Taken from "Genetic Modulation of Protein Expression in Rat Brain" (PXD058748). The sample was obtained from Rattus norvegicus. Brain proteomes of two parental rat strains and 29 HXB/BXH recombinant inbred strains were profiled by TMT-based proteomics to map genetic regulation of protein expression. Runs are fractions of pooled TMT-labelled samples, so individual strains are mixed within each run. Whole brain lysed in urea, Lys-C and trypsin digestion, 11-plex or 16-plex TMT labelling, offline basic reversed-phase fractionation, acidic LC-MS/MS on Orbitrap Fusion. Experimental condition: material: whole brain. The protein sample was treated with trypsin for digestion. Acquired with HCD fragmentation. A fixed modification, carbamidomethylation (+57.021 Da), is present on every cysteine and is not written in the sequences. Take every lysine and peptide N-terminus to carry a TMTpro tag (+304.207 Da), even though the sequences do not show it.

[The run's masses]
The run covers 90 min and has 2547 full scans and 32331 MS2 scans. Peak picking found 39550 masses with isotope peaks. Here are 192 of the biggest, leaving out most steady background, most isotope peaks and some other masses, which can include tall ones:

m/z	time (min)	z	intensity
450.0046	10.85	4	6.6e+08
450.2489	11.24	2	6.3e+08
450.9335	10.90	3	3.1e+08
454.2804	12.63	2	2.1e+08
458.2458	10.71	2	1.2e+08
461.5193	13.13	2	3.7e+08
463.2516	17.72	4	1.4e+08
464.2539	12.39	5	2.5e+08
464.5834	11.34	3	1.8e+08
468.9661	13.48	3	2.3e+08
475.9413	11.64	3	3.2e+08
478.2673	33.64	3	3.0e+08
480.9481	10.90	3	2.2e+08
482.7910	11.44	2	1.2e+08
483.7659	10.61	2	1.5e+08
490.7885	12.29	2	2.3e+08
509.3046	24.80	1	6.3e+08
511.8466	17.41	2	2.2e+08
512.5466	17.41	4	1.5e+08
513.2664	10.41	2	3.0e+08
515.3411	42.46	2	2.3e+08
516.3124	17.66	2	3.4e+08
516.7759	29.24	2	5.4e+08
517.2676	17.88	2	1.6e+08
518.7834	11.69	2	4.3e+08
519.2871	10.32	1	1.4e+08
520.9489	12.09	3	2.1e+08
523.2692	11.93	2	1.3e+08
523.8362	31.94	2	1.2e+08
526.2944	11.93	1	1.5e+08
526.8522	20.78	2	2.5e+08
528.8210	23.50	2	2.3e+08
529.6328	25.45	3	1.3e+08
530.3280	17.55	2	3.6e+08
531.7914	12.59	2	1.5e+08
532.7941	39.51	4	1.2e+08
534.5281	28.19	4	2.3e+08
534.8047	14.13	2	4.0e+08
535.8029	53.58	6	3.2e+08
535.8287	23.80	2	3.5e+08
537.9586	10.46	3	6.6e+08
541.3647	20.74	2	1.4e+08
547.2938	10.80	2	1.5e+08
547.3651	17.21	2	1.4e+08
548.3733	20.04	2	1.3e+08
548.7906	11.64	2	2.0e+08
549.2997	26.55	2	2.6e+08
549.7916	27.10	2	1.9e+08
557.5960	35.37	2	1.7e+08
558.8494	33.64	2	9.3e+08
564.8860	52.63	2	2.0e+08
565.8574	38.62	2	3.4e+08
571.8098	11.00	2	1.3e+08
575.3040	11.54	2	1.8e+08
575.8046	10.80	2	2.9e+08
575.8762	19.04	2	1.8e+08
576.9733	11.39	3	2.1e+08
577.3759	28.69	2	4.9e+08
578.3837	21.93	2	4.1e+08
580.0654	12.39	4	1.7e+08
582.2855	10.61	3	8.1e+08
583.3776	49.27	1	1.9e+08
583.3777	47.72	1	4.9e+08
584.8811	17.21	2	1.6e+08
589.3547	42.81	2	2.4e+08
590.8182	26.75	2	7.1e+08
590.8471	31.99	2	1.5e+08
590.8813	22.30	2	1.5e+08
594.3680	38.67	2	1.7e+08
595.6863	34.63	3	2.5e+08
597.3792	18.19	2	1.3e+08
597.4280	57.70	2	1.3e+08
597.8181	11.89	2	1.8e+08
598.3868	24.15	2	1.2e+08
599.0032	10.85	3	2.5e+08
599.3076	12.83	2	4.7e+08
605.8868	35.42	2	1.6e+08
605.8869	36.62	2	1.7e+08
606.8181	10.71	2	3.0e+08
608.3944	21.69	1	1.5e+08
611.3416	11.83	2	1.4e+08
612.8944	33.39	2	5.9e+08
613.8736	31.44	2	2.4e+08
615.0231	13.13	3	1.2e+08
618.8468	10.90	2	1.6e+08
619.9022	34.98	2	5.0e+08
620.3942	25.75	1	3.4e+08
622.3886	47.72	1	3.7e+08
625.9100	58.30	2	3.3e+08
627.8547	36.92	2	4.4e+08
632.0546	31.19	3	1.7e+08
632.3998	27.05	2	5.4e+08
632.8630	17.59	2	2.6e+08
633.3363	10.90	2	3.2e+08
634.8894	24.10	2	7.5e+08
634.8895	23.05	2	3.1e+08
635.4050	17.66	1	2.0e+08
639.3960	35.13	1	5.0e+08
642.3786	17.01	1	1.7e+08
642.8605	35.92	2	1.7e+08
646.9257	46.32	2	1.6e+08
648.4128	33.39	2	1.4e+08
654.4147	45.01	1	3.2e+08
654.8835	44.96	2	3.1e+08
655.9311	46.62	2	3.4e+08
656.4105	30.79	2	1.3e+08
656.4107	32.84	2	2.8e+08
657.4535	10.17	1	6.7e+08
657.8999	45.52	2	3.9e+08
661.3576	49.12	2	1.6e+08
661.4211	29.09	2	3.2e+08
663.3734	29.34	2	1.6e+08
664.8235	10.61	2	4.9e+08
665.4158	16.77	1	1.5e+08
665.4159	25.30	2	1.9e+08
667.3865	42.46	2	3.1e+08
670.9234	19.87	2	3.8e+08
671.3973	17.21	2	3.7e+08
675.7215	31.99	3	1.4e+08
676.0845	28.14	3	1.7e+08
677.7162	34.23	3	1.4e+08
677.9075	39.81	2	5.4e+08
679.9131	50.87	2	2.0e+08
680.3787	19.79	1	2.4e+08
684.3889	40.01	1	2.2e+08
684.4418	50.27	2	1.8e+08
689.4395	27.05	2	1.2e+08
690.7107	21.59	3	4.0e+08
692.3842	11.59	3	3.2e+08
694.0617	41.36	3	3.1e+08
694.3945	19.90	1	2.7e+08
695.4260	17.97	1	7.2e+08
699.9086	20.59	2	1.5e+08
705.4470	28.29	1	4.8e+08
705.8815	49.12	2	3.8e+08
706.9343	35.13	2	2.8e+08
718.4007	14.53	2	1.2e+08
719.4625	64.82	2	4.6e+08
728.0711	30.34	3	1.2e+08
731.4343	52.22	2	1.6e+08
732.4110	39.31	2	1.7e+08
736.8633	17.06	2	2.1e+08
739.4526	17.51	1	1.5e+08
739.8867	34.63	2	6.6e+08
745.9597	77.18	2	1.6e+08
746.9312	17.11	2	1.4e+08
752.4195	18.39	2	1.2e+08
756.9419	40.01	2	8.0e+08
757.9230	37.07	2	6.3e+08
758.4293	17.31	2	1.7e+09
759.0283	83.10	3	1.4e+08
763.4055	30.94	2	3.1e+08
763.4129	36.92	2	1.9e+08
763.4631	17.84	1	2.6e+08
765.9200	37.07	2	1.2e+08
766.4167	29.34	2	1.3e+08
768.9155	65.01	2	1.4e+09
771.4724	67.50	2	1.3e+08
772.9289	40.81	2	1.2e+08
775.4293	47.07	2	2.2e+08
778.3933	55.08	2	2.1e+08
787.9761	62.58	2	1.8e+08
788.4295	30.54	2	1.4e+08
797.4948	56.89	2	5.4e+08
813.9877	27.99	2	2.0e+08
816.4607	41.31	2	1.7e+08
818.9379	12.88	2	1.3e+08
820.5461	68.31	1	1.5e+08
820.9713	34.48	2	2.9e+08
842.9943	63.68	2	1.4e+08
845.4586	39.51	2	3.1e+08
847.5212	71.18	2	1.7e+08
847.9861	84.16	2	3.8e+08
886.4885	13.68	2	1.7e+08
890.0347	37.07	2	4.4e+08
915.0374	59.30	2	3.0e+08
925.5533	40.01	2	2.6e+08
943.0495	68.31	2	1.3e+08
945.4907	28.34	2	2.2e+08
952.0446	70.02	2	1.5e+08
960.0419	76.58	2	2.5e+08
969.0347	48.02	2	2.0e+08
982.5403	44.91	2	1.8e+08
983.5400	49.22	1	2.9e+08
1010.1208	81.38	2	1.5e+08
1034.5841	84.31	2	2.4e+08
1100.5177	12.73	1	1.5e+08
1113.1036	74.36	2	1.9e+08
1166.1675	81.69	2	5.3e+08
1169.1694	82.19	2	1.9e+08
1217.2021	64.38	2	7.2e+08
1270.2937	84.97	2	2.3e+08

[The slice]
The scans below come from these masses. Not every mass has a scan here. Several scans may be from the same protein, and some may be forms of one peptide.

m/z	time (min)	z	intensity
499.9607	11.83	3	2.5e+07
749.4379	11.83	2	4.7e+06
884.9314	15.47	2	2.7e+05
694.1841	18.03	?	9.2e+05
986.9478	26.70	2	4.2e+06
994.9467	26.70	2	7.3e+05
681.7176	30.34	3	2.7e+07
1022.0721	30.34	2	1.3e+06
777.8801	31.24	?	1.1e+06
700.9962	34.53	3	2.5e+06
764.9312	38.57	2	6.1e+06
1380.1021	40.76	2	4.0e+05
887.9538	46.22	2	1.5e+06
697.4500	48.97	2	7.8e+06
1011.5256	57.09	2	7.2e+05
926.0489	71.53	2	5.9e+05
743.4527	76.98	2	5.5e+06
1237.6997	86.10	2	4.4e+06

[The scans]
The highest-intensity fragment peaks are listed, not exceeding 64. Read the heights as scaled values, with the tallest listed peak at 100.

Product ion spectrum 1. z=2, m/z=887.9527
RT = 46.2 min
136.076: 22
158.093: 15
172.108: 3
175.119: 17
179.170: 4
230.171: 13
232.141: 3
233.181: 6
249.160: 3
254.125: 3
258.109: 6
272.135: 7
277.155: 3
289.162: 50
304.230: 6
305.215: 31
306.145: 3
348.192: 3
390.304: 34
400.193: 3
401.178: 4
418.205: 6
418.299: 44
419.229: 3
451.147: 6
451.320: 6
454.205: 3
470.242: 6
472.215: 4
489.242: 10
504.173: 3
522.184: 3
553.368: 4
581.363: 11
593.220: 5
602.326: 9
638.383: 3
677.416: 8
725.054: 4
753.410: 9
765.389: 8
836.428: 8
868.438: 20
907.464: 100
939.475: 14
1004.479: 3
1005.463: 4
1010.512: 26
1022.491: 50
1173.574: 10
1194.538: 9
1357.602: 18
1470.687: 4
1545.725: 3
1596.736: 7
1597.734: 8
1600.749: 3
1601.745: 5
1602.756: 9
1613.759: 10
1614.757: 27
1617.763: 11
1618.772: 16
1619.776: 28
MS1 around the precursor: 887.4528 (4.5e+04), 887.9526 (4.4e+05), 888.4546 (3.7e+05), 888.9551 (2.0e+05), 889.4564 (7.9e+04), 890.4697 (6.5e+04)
Best candidate: LYGDDAAYLAEGGR
Estimated probability: 0.99
Marked peaks:
136.076	imm. Y
158.093	y1-NH3
175.119	y1
232.141	y2
249.160	internal YL-CO
258.109	internal DAA
272.135	y3-NH3
277.155	internal YL
289.162	y3
305.215	tag ion
306.145	internal AAY
348.192	internal AYL
390.304	a1
400.193	y4-H2O
401.178	y4-NH3
418.205	y4
418.299	b1
419.229	internal AAYL
451.147	internal YGDD
472.215	y5-NH3
489.242	y5
553.368	a2
581.363	b2
602.326	y6
638.383	b3
753.410	b4
765.389	y7
836.428	y8
868.438	b5
907.464	y9
939.475	b6
1004.479	y10-H2O
1005.463	y10-NH3
1010.512	b7
1022.491	y10
1173.574	b8
1194.538	y12
1357.602	y13

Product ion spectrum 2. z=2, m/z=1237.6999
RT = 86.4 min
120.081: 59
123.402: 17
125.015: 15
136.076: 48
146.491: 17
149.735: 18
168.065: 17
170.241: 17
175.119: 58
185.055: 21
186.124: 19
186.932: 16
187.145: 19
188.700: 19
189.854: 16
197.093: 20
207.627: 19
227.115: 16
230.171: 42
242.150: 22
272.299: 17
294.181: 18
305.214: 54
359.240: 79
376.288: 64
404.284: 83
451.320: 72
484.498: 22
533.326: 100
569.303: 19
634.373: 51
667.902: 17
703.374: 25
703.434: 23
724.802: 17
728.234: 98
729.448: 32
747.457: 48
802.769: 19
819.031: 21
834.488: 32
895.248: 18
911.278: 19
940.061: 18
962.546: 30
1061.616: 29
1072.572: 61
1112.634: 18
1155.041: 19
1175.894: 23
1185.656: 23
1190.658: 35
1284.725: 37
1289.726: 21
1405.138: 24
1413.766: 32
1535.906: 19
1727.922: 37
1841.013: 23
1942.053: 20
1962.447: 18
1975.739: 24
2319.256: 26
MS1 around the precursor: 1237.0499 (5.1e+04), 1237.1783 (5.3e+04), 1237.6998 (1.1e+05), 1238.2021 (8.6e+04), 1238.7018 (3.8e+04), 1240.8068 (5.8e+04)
Best candidate: VETLSQVEVILQQSAADIAR
Estimated probability: 0.99
Marked peaks:
175.119	y1
242.150	internal LQ
305.214	tag ion
359.240	y3
376.288	a1
404.284	b1
533.326	b2
634.373	b3
703.374	y7
729.448	b4-H2O
747.457	b4
834.488	b5
962.546	b6
1061.616	b7
1072.572	y10
1185.656	y11
1190.658	b8
1284.725	y12
1289.726	b9
1413.766	y13
1727.922	y16
1841.013	y17
1942.053	y18

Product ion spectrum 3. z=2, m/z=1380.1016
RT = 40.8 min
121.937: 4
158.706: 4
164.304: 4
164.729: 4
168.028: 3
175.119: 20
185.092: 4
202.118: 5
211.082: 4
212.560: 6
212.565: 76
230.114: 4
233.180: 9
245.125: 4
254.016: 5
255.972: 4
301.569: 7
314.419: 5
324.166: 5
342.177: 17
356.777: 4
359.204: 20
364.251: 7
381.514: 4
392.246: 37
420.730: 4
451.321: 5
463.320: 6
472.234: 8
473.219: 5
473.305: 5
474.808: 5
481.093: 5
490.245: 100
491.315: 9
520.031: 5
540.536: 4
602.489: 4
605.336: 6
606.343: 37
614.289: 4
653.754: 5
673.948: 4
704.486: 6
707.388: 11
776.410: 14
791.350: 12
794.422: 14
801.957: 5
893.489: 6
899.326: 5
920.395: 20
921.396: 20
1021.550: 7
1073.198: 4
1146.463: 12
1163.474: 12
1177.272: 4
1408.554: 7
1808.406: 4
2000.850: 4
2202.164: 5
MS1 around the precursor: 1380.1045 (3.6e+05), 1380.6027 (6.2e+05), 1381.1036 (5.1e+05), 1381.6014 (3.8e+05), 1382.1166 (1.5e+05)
Best candidate: SVDTSVQTDDEDQDEWDMPSR
Estimated probability: 0.99
Marked peaks:
175.119	y1
185.092	internal PS
202.118	internal QT-CO
230.114	internal QT
245.125	y2-NH3
342.177	y3-NH3
359.204	y3
364.251	a1
392.246	b1
463.320	a2
472.234	y4-H2O
473.219	y4-NH3
473.305	b2-H2O
490.245	y4
491.315	b2
606.343	b3
707.388	b4
776.410	b5-H2O
791.350	y6
794.422	b5
893.489	b6
920.395	y7
921.396	y7 13C
1021.550	b7
1163.474	y9

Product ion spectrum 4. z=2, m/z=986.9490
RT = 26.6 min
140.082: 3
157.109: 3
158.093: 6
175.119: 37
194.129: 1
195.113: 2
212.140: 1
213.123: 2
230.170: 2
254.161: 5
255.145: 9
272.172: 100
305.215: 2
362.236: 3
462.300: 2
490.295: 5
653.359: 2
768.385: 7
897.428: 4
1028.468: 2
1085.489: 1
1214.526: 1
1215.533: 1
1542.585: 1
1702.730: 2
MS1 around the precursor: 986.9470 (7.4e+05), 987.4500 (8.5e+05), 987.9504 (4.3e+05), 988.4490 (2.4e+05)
Best candidate: GQYDEMGESVADDPR
Estimated probability: 0.99
Marked peaks:
157.109	y1-H2O
158.093	y1-NH3
175.119	y1
254.161	y2-H2O
255.145	y2-NH3
272.172	y2
305.215	tag ion
362.236	b1
462.300	a2
490.295	b2
653.359	b3
768.385	b4
897.428	b5
1028.468	b6
1085.489	b7
1214.526	b8
1215.533	b8 13C

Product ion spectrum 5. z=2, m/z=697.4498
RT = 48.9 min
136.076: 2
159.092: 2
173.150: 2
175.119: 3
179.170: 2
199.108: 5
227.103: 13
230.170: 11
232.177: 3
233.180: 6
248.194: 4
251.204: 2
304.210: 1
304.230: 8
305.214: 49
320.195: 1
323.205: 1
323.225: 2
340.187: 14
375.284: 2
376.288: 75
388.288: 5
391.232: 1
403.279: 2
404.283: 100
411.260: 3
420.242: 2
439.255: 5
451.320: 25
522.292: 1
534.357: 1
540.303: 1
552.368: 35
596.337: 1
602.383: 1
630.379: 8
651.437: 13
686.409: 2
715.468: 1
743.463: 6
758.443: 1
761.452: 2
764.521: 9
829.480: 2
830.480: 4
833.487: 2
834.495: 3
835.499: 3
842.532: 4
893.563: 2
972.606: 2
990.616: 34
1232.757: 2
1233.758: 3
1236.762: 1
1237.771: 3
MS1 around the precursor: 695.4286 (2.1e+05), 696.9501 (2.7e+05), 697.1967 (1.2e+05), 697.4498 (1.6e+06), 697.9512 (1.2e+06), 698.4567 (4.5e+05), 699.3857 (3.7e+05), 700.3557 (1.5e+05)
Best candidate: VPELVTK
Estimated probability: 0.99
Marked peaks:
199.108	internal PE-CO
227.103	internal PE
305.214	tag ion
340.187	internal PEL
376.288	a1
404.283	b1
439.255	internal PELV
451.320	y1
534.357	y2-H2O
540.303	internal PELVT
552.368	y2
602.383	a3
630.379	b3
651.437	y3
715.468	a4
743.463	b4
764.521	y4
842.532	b5
893.563	y5
972.606	y6-H2O
990.616	y6

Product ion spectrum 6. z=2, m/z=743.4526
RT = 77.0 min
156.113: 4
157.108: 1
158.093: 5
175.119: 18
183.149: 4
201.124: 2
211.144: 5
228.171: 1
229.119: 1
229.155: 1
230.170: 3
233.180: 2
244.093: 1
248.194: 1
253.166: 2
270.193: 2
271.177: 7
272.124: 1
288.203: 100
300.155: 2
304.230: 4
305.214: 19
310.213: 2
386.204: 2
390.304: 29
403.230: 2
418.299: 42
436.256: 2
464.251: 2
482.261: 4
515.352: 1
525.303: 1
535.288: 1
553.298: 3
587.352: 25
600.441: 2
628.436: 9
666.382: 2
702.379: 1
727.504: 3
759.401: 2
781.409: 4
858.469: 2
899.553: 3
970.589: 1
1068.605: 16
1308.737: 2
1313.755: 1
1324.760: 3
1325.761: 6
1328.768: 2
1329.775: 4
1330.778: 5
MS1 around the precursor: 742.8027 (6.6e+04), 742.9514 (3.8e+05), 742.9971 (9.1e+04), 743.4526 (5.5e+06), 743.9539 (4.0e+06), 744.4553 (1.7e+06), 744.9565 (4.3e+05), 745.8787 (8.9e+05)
Best candidate: LPLVGDAIDLR
Estimated probability: 0.99
Marked peaks:
157.108	y1-H2O
158.093	y1-NH3
175.119	y1
183.149	internal PL-CO
201.124	internal ID-CO
211.144	internal PL
229.119	internal ID
244.093	internal GDA
270.193	y2-H2O
271.177	y2-NH3
272.124	internal VGD
288.203	y2
300.155	internal DAI
305.214	tag ion
310.213	internal PLV
386.204	y3-NH3
390.304	a1
403.230	y3
418.299	b1
482.261	internal PLVGD
515.352	b2
553.298	internal PLVGDA
587.352	y5
600.441	a3
628.436	b3
702.379	y6
727.504	b4
759.401	y7
858.469	y8
899.553	b6
970.589	b7
1068.605	y10

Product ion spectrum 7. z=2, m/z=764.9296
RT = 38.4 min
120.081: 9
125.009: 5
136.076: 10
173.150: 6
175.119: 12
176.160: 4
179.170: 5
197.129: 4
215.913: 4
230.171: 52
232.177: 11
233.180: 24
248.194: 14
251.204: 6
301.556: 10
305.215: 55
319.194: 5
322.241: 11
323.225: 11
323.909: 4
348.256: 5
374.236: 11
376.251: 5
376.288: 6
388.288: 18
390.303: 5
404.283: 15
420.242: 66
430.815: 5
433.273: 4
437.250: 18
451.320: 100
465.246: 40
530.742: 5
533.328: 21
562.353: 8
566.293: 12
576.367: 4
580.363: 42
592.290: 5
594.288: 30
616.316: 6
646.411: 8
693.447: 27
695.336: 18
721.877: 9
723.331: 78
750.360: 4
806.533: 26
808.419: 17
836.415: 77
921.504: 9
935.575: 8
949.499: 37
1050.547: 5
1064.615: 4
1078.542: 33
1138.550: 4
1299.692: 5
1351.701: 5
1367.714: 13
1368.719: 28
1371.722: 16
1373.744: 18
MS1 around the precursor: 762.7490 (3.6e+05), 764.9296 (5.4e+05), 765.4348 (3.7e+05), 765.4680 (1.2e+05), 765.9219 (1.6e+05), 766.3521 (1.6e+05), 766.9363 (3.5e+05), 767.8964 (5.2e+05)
Best candidate: CEELLEK
Estimated probability: 0.85
Next best: CEELIEK, 0.10
These differ only by I and L, which have the same mass.
Marked peaks, assuming the first:
305.215	tag ion
437.250	a1
451.320	y1
465.246	b1
562.353	y2-H2O
566.293	a2
580.363	y2
594.288	b2
693.447	y3
695.336	a3
723.331	b3
806.533	y4
808.419	a4
836.415	b4
921.504	a5
935.575	y5
949.499	b5
1050.547	a6
1064.615	y6
1078.542	b6

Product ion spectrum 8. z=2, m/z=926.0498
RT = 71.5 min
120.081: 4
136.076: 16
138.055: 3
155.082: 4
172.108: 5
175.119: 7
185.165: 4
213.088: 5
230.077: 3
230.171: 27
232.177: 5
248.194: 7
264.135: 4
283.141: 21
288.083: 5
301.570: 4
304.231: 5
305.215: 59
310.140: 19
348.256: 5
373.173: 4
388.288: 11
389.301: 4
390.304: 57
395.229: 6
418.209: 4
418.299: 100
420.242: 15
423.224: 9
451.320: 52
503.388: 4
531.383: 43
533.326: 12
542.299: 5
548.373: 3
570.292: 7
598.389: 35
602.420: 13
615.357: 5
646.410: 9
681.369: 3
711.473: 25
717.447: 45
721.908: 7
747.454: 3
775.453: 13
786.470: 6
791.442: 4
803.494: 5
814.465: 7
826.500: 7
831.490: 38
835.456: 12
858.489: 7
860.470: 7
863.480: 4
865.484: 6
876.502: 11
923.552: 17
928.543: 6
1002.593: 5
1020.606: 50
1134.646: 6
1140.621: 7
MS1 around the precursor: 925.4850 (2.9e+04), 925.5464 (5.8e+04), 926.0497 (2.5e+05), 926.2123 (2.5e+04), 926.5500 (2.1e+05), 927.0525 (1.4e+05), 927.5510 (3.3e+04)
Best candidate: ILADNPPDIFK
Estimated probability: 0.99
Marked peaks:
120.081	imm. F
213.088	internal PD
230.077	internal DN
305.215	tag ion
310.140	internal PPD
390.304	a1
418.299	b1
423.224	internal PPDI
451.320	y1
503.388	a2
531.383	b2
570.292	internal PPDIF
598.389	y2
602.420	b3
711.473	y3
717.447	b4
803.494	a5
814.465	b5-NH3
826.500	y4
831.490	b5
923.552	y5
928.543	b6
1002.593	y6-H2O
1020.606	y6
1134.646	y7
1140.621	b8

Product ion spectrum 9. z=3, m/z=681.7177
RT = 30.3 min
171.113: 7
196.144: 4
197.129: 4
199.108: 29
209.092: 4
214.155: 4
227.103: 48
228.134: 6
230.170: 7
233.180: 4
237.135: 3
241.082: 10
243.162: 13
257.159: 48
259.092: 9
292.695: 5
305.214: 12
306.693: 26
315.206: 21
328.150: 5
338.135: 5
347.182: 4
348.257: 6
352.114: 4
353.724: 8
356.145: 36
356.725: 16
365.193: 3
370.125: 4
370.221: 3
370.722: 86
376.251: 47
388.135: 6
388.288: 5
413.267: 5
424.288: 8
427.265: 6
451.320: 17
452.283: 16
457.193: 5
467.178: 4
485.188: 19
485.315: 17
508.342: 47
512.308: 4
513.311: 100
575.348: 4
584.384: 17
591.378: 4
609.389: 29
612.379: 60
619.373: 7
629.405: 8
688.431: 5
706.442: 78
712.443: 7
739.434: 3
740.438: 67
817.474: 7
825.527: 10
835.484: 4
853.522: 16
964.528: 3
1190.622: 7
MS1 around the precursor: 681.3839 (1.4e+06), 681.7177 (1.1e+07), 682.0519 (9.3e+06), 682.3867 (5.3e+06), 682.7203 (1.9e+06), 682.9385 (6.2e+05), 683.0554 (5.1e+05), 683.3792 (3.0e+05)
Best candidate: AHVQIPEEEPTGK
Estimated probability: 0.99
Marked peaks:
171.113	internal PT-CO
199.108	internal PT
209.092	internal PE-H2O
227.103	internal PE
228.134	internal VQ
237.135	internal HV
241.082	internal EE-H2O
257.159	b2++
259.092	internal EE
305.214	tag ion
306.693	b3++
328.150	internal EPT
338.135	internal PEE-H2O
348.257	a1
353.724	y4++
356.145	internal PEE
365.193	internal HVQ
370.125	internal EEE-H2O
370.722	b4++
376.251	b1
388.135	internal EEE
427.265	b5++
451.320	y1
457.193	internal EEPT
485.188	internal PEEE
485.315	a2
508.342	y2
513.311	b2
584.384	a3
591.378	y3-H2O
609.389	y3
612.379	b3
688.431	y4-H2O
706.442	y4
712.443	a4
740.438	b4
817.474	y5-H2O
825.527	a5
835.484	y5
853.522	b5
964.528	y6
1190.622	y8

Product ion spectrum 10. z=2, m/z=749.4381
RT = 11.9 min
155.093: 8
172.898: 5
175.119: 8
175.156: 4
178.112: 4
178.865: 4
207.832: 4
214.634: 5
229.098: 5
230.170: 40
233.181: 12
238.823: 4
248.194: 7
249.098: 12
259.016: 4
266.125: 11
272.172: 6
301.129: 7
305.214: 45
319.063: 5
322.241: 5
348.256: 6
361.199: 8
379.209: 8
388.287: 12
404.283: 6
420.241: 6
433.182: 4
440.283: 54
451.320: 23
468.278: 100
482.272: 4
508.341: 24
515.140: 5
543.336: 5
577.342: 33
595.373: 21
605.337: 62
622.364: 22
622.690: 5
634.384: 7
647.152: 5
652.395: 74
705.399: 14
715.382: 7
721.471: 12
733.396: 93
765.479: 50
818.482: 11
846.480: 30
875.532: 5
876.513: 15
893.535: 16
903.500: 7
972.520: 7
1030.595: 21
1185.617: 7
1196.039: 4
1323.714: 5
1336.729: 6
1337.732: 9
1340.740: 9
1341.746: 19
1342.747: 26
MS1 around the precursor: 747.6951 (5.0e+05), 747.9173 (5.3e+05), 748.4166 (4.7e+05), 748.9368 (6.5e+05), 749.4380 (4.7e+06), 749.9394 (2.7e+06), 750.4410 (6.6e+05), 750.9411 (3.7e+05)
Best candidate: YHQIGSGK
Estimated probability: 0.99
Marked peaks:
266.125	internal HQ
305.214	tag ion
379.209	internal HQI
440.283	a1
451.320	y1
468.278	b1
508.341	y2
577.342	a2
595.373	y3
605.337	b2
634.384	y4-H2O
652.395	y4
705.399	a3
715.382	b3-H2O
733.396	b3
765.479	y5
818.482	a4
846.480	b4
875.532	y6-H2O
876.513	y6-NH3
893.535	y6
903.500	b5
972.520	b6-H2O
1030.595	y7

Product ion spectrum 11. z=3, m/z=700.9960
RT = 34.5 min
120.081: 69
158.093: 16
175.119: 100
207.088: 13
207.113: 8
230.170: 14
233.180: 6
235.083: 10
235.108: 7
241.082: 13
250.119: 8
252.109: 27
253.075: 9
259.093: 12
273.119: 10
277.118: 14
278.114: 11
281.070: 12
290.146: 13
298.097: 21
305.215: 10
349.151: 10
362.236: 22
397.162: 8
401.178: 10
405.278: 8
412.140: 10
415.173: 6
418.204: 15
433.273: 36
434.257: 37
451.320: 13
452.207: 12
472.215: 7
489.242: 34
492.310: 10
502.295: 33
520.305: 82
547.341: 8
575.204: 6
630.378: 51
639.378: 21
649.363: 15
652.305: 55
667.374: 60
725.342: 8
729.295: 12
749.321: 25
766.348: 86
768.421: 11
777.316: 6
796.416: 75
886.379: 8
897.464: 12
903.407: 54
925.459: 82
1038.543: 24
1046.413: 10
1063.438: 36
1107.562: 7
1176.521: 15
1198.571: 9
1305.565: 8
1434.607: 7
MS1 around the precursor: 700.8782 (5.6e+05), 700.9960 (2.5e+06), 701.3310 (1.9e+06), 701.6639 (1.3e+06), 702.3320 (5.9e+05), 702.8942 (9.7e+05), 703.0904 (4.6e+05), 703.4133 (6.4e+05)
Best candidate: GASFEELCHNYAQDR
Estimated probability: 0.99
Marked peaks:
120.081	imm. F
158.093	y1-NH3
175.119	y1
207.113	internal SF-CO
235.108	internal SF
241.082	internal EE-H2O
250.119	internal NY-CO
252.109	internal HN
259.093	internal EE
273.119	y2-NH3
277.118	internal FE
278.114	internal NY
290.146	y2
298.097	internal CH
305.215	tag ion
349.151	internal NYA
362.236	b1
401.178	y3-NH3
405.278	a2
412.140	internal CHN
415.173	internal HNY
418.204	y3
433.273	b2
452.207	y7++
472.215	y4-NH3
489.242	y4
492.310	a3
502.295	b3-H2O
520.305	b3
575.204	internal CHNY
639.378	a4
649.363	b4-H2O
652.305	y5
667.374	b4
725.342	b10++
749.321	y6-NH3
766.348	y6
768.421	a5
796.416	b5
886.379	y7-NH3
897.464	a6
903.407	y7
925.459	b6
1038.543	b7
1046.413	y8-NH3
1063.438	y8
1176.521	y9
1198.571	b8
1305.565	y10
1434.607	y11

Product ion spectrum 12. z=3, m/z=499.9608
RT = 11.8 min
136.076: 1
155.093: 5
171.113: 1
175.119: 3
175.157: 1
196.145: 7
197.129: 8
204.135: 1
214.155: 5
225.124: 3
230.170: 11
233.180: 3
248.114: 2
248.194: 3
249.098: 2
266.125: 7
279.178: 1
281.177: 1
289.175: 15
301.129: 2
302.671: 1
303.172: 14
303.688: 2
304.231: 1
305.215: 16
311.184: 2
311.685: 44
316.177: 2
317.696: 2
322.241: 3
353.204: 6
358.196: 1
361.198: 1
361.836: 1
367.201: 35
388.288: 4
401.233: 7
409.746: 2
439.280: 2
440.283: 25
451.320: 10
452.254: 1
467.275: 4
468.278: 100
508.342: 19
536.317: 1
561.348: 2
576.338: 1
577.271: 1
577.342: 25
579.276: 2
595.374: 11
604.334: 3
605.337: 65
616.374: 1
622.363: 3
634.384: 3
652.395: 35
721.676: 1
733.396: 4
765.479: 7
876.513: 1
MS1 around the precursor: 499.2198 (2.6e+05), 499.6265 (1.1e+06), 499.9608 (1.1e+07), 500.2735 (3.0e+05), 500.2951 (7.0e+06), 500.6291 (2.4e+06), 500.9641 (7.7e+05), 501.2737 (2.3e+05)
Same neutral mass as scan 10, at another charge and at about the same time. The peaks in common include that scan's b1, b2, b3, y1, y2, y3, y4 and y5.
Best candidate: YHQIGSGK
Estimated probability: 0.99
Marked peaks:
136.076	imm. Y
171.113	internal IG
266.125	internal HQ
303.172	b2++
305.215	tag ion
317.696	y4-H2O++
358.196	b3-H2O++
367.201	b3++
440.283	a1
451.320	y1
452.254	b5++
468.278	b1
508.342	y2
577.342	a2
595.374	y3
605.337	b2
634.384	y4-H2O
652.395	y4
733.396	b3
765.479	y5
876.513	y6-NH3

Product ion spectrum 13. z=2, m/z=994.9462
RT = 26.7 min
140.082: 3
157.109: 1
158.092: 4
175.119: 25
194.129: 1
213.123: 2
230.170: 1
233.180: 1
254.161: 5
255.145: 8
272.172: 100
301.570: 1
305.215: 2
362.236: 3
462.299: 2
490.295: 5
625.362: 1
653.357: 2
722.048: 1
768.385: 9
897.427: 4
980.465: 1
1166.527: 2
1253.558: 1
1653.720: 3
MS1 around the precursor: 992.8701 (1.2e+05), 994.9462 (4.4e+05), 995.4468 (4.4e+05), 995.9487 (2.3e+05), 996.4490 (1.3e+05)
Relative to scan 4, this peptide measures about 15.99 Da heavier. Recurring here: that scan's b1, b2, b3, b4, b5, y1 and y2.
Best candidate: GQYDEM[Oxidation]GESVADDPR
Estimated probability: 0.99
Marked peaks:
157.109	y1-H2O
158.092	y1-NH3
175.119	y1
254.161	y2-H2O
255.145	y2-NH3
272.172	y2
305.215	tag ion
362.236	b1
462.299	a2
490.295	b2
625.362	a3
653.357	b3
768.385	b4
897.427	b5
980.465	b6-CH4SO
1166.527	b8-CH4SO
1253.558	b9-CH4SO
1653.720	b13-CH4SO

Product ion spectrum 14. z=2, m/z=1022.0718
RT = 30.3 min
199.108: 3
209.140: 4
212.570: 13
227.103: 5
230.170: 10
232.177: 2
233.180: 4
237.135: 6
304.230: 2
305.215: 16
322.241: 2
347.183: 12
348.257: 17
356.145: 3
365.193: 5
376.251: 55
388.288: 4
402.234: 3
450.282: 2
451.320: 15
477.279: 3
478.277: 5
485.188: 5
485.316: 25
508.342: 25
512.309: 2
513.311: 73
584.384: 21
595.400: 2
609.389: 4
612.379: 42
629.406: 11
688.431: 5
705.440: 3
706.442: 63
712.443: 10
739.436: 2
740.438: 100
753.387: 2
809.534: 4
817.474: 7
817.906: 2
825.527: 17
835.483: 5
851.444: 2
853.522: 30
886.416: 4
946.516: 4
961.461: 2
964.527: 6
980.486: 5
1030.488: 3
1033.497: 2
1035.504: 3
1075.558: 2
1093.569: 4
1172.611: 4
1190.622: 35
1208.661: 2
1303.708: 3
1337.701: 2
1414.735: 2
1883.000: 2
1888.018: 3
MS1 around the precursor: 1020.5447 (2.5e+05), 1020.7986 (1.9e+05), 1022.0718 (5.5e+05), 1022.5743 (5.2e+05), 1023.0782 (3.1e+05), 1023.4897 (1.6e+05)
Same neutral mass as scan 9, in a different charge state and at about the same time. The peaks in common include that scan's b5, y1, y2, y3, y4, y5, y6 and y8.
Best candidate: AHVQIPEEEPTGK
Estimated probability: 0.99
Marked peaks:
199.108	internal PT
209.140	internal HV-CO
227.103	internal PE
237.135	internal HV
305.215	tag ion
348.257	a1
356.145	internal PEE
365.193	internal HVQ
376.251	b1
451.320	y1
478.277	internal HVQI
485.188	internal PEEE
485.316	a2
508.342	y2
513.311	b2
584.384	a3
609.389	y3
612.379	b3
688.431	y4-H2O
706.442	y4
712.443	a4
740.438	b4
817.474	y5-H2O
825.527	a5
835.483	y5
853.522	b5
946.516	y6-H2O
964.527	y6
1075.558	y7-H2O
1093.569	y7
1172.611	y8-H2O
1190.622	y8
1208.661	b8
1303.708	y9
1337.701	b9
1414.735	y10-NH3

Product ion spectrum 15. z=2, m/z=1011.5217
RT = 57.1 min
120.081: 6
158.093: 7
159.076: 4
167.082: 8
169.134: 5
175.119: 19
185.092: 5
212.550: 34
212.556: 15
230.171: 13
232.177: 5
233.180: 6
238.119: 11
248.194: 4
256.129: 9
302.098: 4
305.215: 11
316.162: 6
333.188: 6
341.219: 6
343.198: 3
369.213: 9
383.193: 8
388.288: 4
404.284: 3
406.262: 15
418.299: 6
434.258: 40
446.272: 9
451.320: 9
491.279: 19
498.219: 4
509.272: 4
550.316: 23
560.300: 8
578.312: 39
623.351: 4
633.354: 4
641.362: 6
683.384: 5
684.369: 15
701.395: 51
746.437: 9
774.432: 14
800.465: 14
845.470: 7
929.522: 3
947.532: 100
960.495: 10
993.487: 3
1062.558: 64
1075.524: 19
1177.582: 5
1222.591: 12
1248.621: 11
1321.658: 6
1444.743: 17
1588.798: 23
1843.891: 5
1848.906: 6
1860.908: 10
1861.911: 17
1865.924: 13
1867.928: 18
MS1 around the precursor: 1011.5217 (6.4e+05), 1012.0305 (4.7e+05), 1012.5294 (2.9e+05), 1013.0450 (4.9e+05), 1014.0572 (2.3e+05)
Best candidate: EGSPVADDFVPSALGTR
Estimated probability: 0.90
Marked peaks:
120.081	imm. F
158.093	y1-NH3
159.076	internal SA
167.082	internal SP-H2O
175.119	y1
185.092	internal SP
238.119	internal PSA-H2O
256.129	internal PSA
302.098	internal ADD
305.215	tag ion
316.162	y3-NH3
333.188	y3
343.198	internal ALGT
369.213	internal PSAL
383.193	internal PVAD
406.262	a1
434.258	b1
446.272	y4
491.279	b2
498.219	internal PVADD
550.316	a3
560.300	b3-H2O
578.312	b3
683.384	y7-H2O
684.369	y7-NH3
701.395	y7
746.437	a5
774.432	b5
800.465	y8
845.470	b6
929.522	y9-H2O
947.532	y9
960.495	b7
1062.558	y10
1075.524	b8
1177.582	y11
1222.591	b9
1248.621	y12
1321.658	b10
1444.743	y14
1588.798	y16

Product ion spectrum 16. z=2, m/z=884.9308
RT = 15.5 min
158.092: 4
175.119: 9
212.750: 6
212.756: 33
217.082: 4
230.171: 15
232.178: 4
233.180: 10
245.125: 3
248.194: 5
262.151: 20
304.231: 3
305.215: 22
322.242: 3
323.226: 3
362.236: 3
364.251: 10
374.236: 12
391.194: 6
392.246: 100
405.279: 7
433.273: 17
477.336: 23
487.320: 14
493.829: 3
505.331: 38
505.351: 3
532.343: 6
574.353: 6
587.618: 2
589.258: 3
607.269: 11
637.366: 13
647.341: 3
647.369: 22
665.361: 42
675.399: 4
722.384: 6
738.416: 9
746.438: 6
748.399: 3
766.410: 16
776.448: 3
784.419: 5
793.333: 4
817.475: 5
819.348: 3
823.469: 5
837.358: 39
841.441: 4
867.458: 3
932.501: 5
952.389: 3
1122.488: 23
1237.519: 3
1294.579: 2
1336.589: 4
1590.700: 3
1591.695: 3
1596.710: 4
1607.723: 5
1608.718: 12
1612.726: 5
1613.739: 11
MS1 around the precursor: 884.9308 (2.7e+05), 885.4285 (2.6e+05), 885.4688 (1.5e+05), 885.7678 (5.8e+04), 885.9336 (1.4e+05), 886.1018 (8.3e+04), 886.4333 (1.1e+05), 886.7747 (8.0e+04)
Best candidate: QVDVADTESEESR
Estimated probability: 0.99
Marked peaks:
158.092	y1-NH3
175.119	y1
245.125	y2-NH3
262.151	y2
305.215	tag ion
391.194	y3
405.279	a1
433.273	b1
532.343	b2
589.258	y5-H2O
607.269	y5
647.369	b3
746.438	b4
817.475	b5
819.348	y7-H2O
837.358	y7
932.501	b6
952.389	y8
1122.488	y10
1237.519	y11
1336.589	y12

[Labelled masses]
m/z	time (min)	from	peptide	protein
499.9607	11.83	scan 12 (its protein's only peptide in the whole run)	YHQIGSGK	Hnrnpdl (rests on one peptide)
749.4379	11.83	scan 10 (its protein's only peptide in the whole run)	YHQIGSGK	Hnrnpdl (rests on one peptide)
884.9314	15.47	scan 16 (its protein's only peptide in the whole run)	QVDVADTESEESR	Nbas (rests on one peptide)
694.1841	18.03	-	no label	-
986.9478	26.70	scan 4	GQYDEMGESVADDPR	Pclo
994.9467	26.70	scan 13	GQYDEM[Oxidation]GESVADDPR	Pclo
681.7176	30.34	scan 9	AHVQIPEEEPTGK	Pclo
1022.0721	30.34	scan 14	AHVQIPEEEPTGK	Pclo
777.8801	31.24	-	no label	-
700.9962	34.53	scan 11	GASFEELCHNYAQDR	Myo18a
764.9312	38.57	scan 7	CEELLEK	Macroh2a1 (or a close relative)
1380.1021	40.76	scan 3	SVDTSVQTDDEDQDEWDMPSR	Pclo
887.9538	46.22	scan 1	LYGDDAAYLAEGGR	Tiam1
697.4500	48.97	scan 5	VPELVTK	Myo18a
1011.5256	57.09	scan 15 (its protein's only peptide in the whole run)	EGSPVADDFVPSALGTR	Eef1akmt2 (rests on one peptide)
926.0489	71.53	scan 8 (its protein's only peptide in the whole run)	ILADNPPDIFK	Mitochondrial inner membrane protease subunit (A6HNX7) (rests on one peptide)
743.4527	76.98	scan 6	LPLVGDAIDLR	a variant or close relative of Pclo
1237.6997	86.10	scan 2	VETLSQVEVILQQSAADIAR	Lamb1

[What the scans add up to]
- Scans 3, 4, 6, 9, 13 and 14: 4 peptides of Protein piccolo (Pclo, Q9JKS6) or of its close relatives.
- Scans 5 and 11: 2 peptides of Unconventional myosin-XVIIIa (Myo18a, D3ZFD0). These scans cover residues 193-199 and 804-818 of its 2044 residues.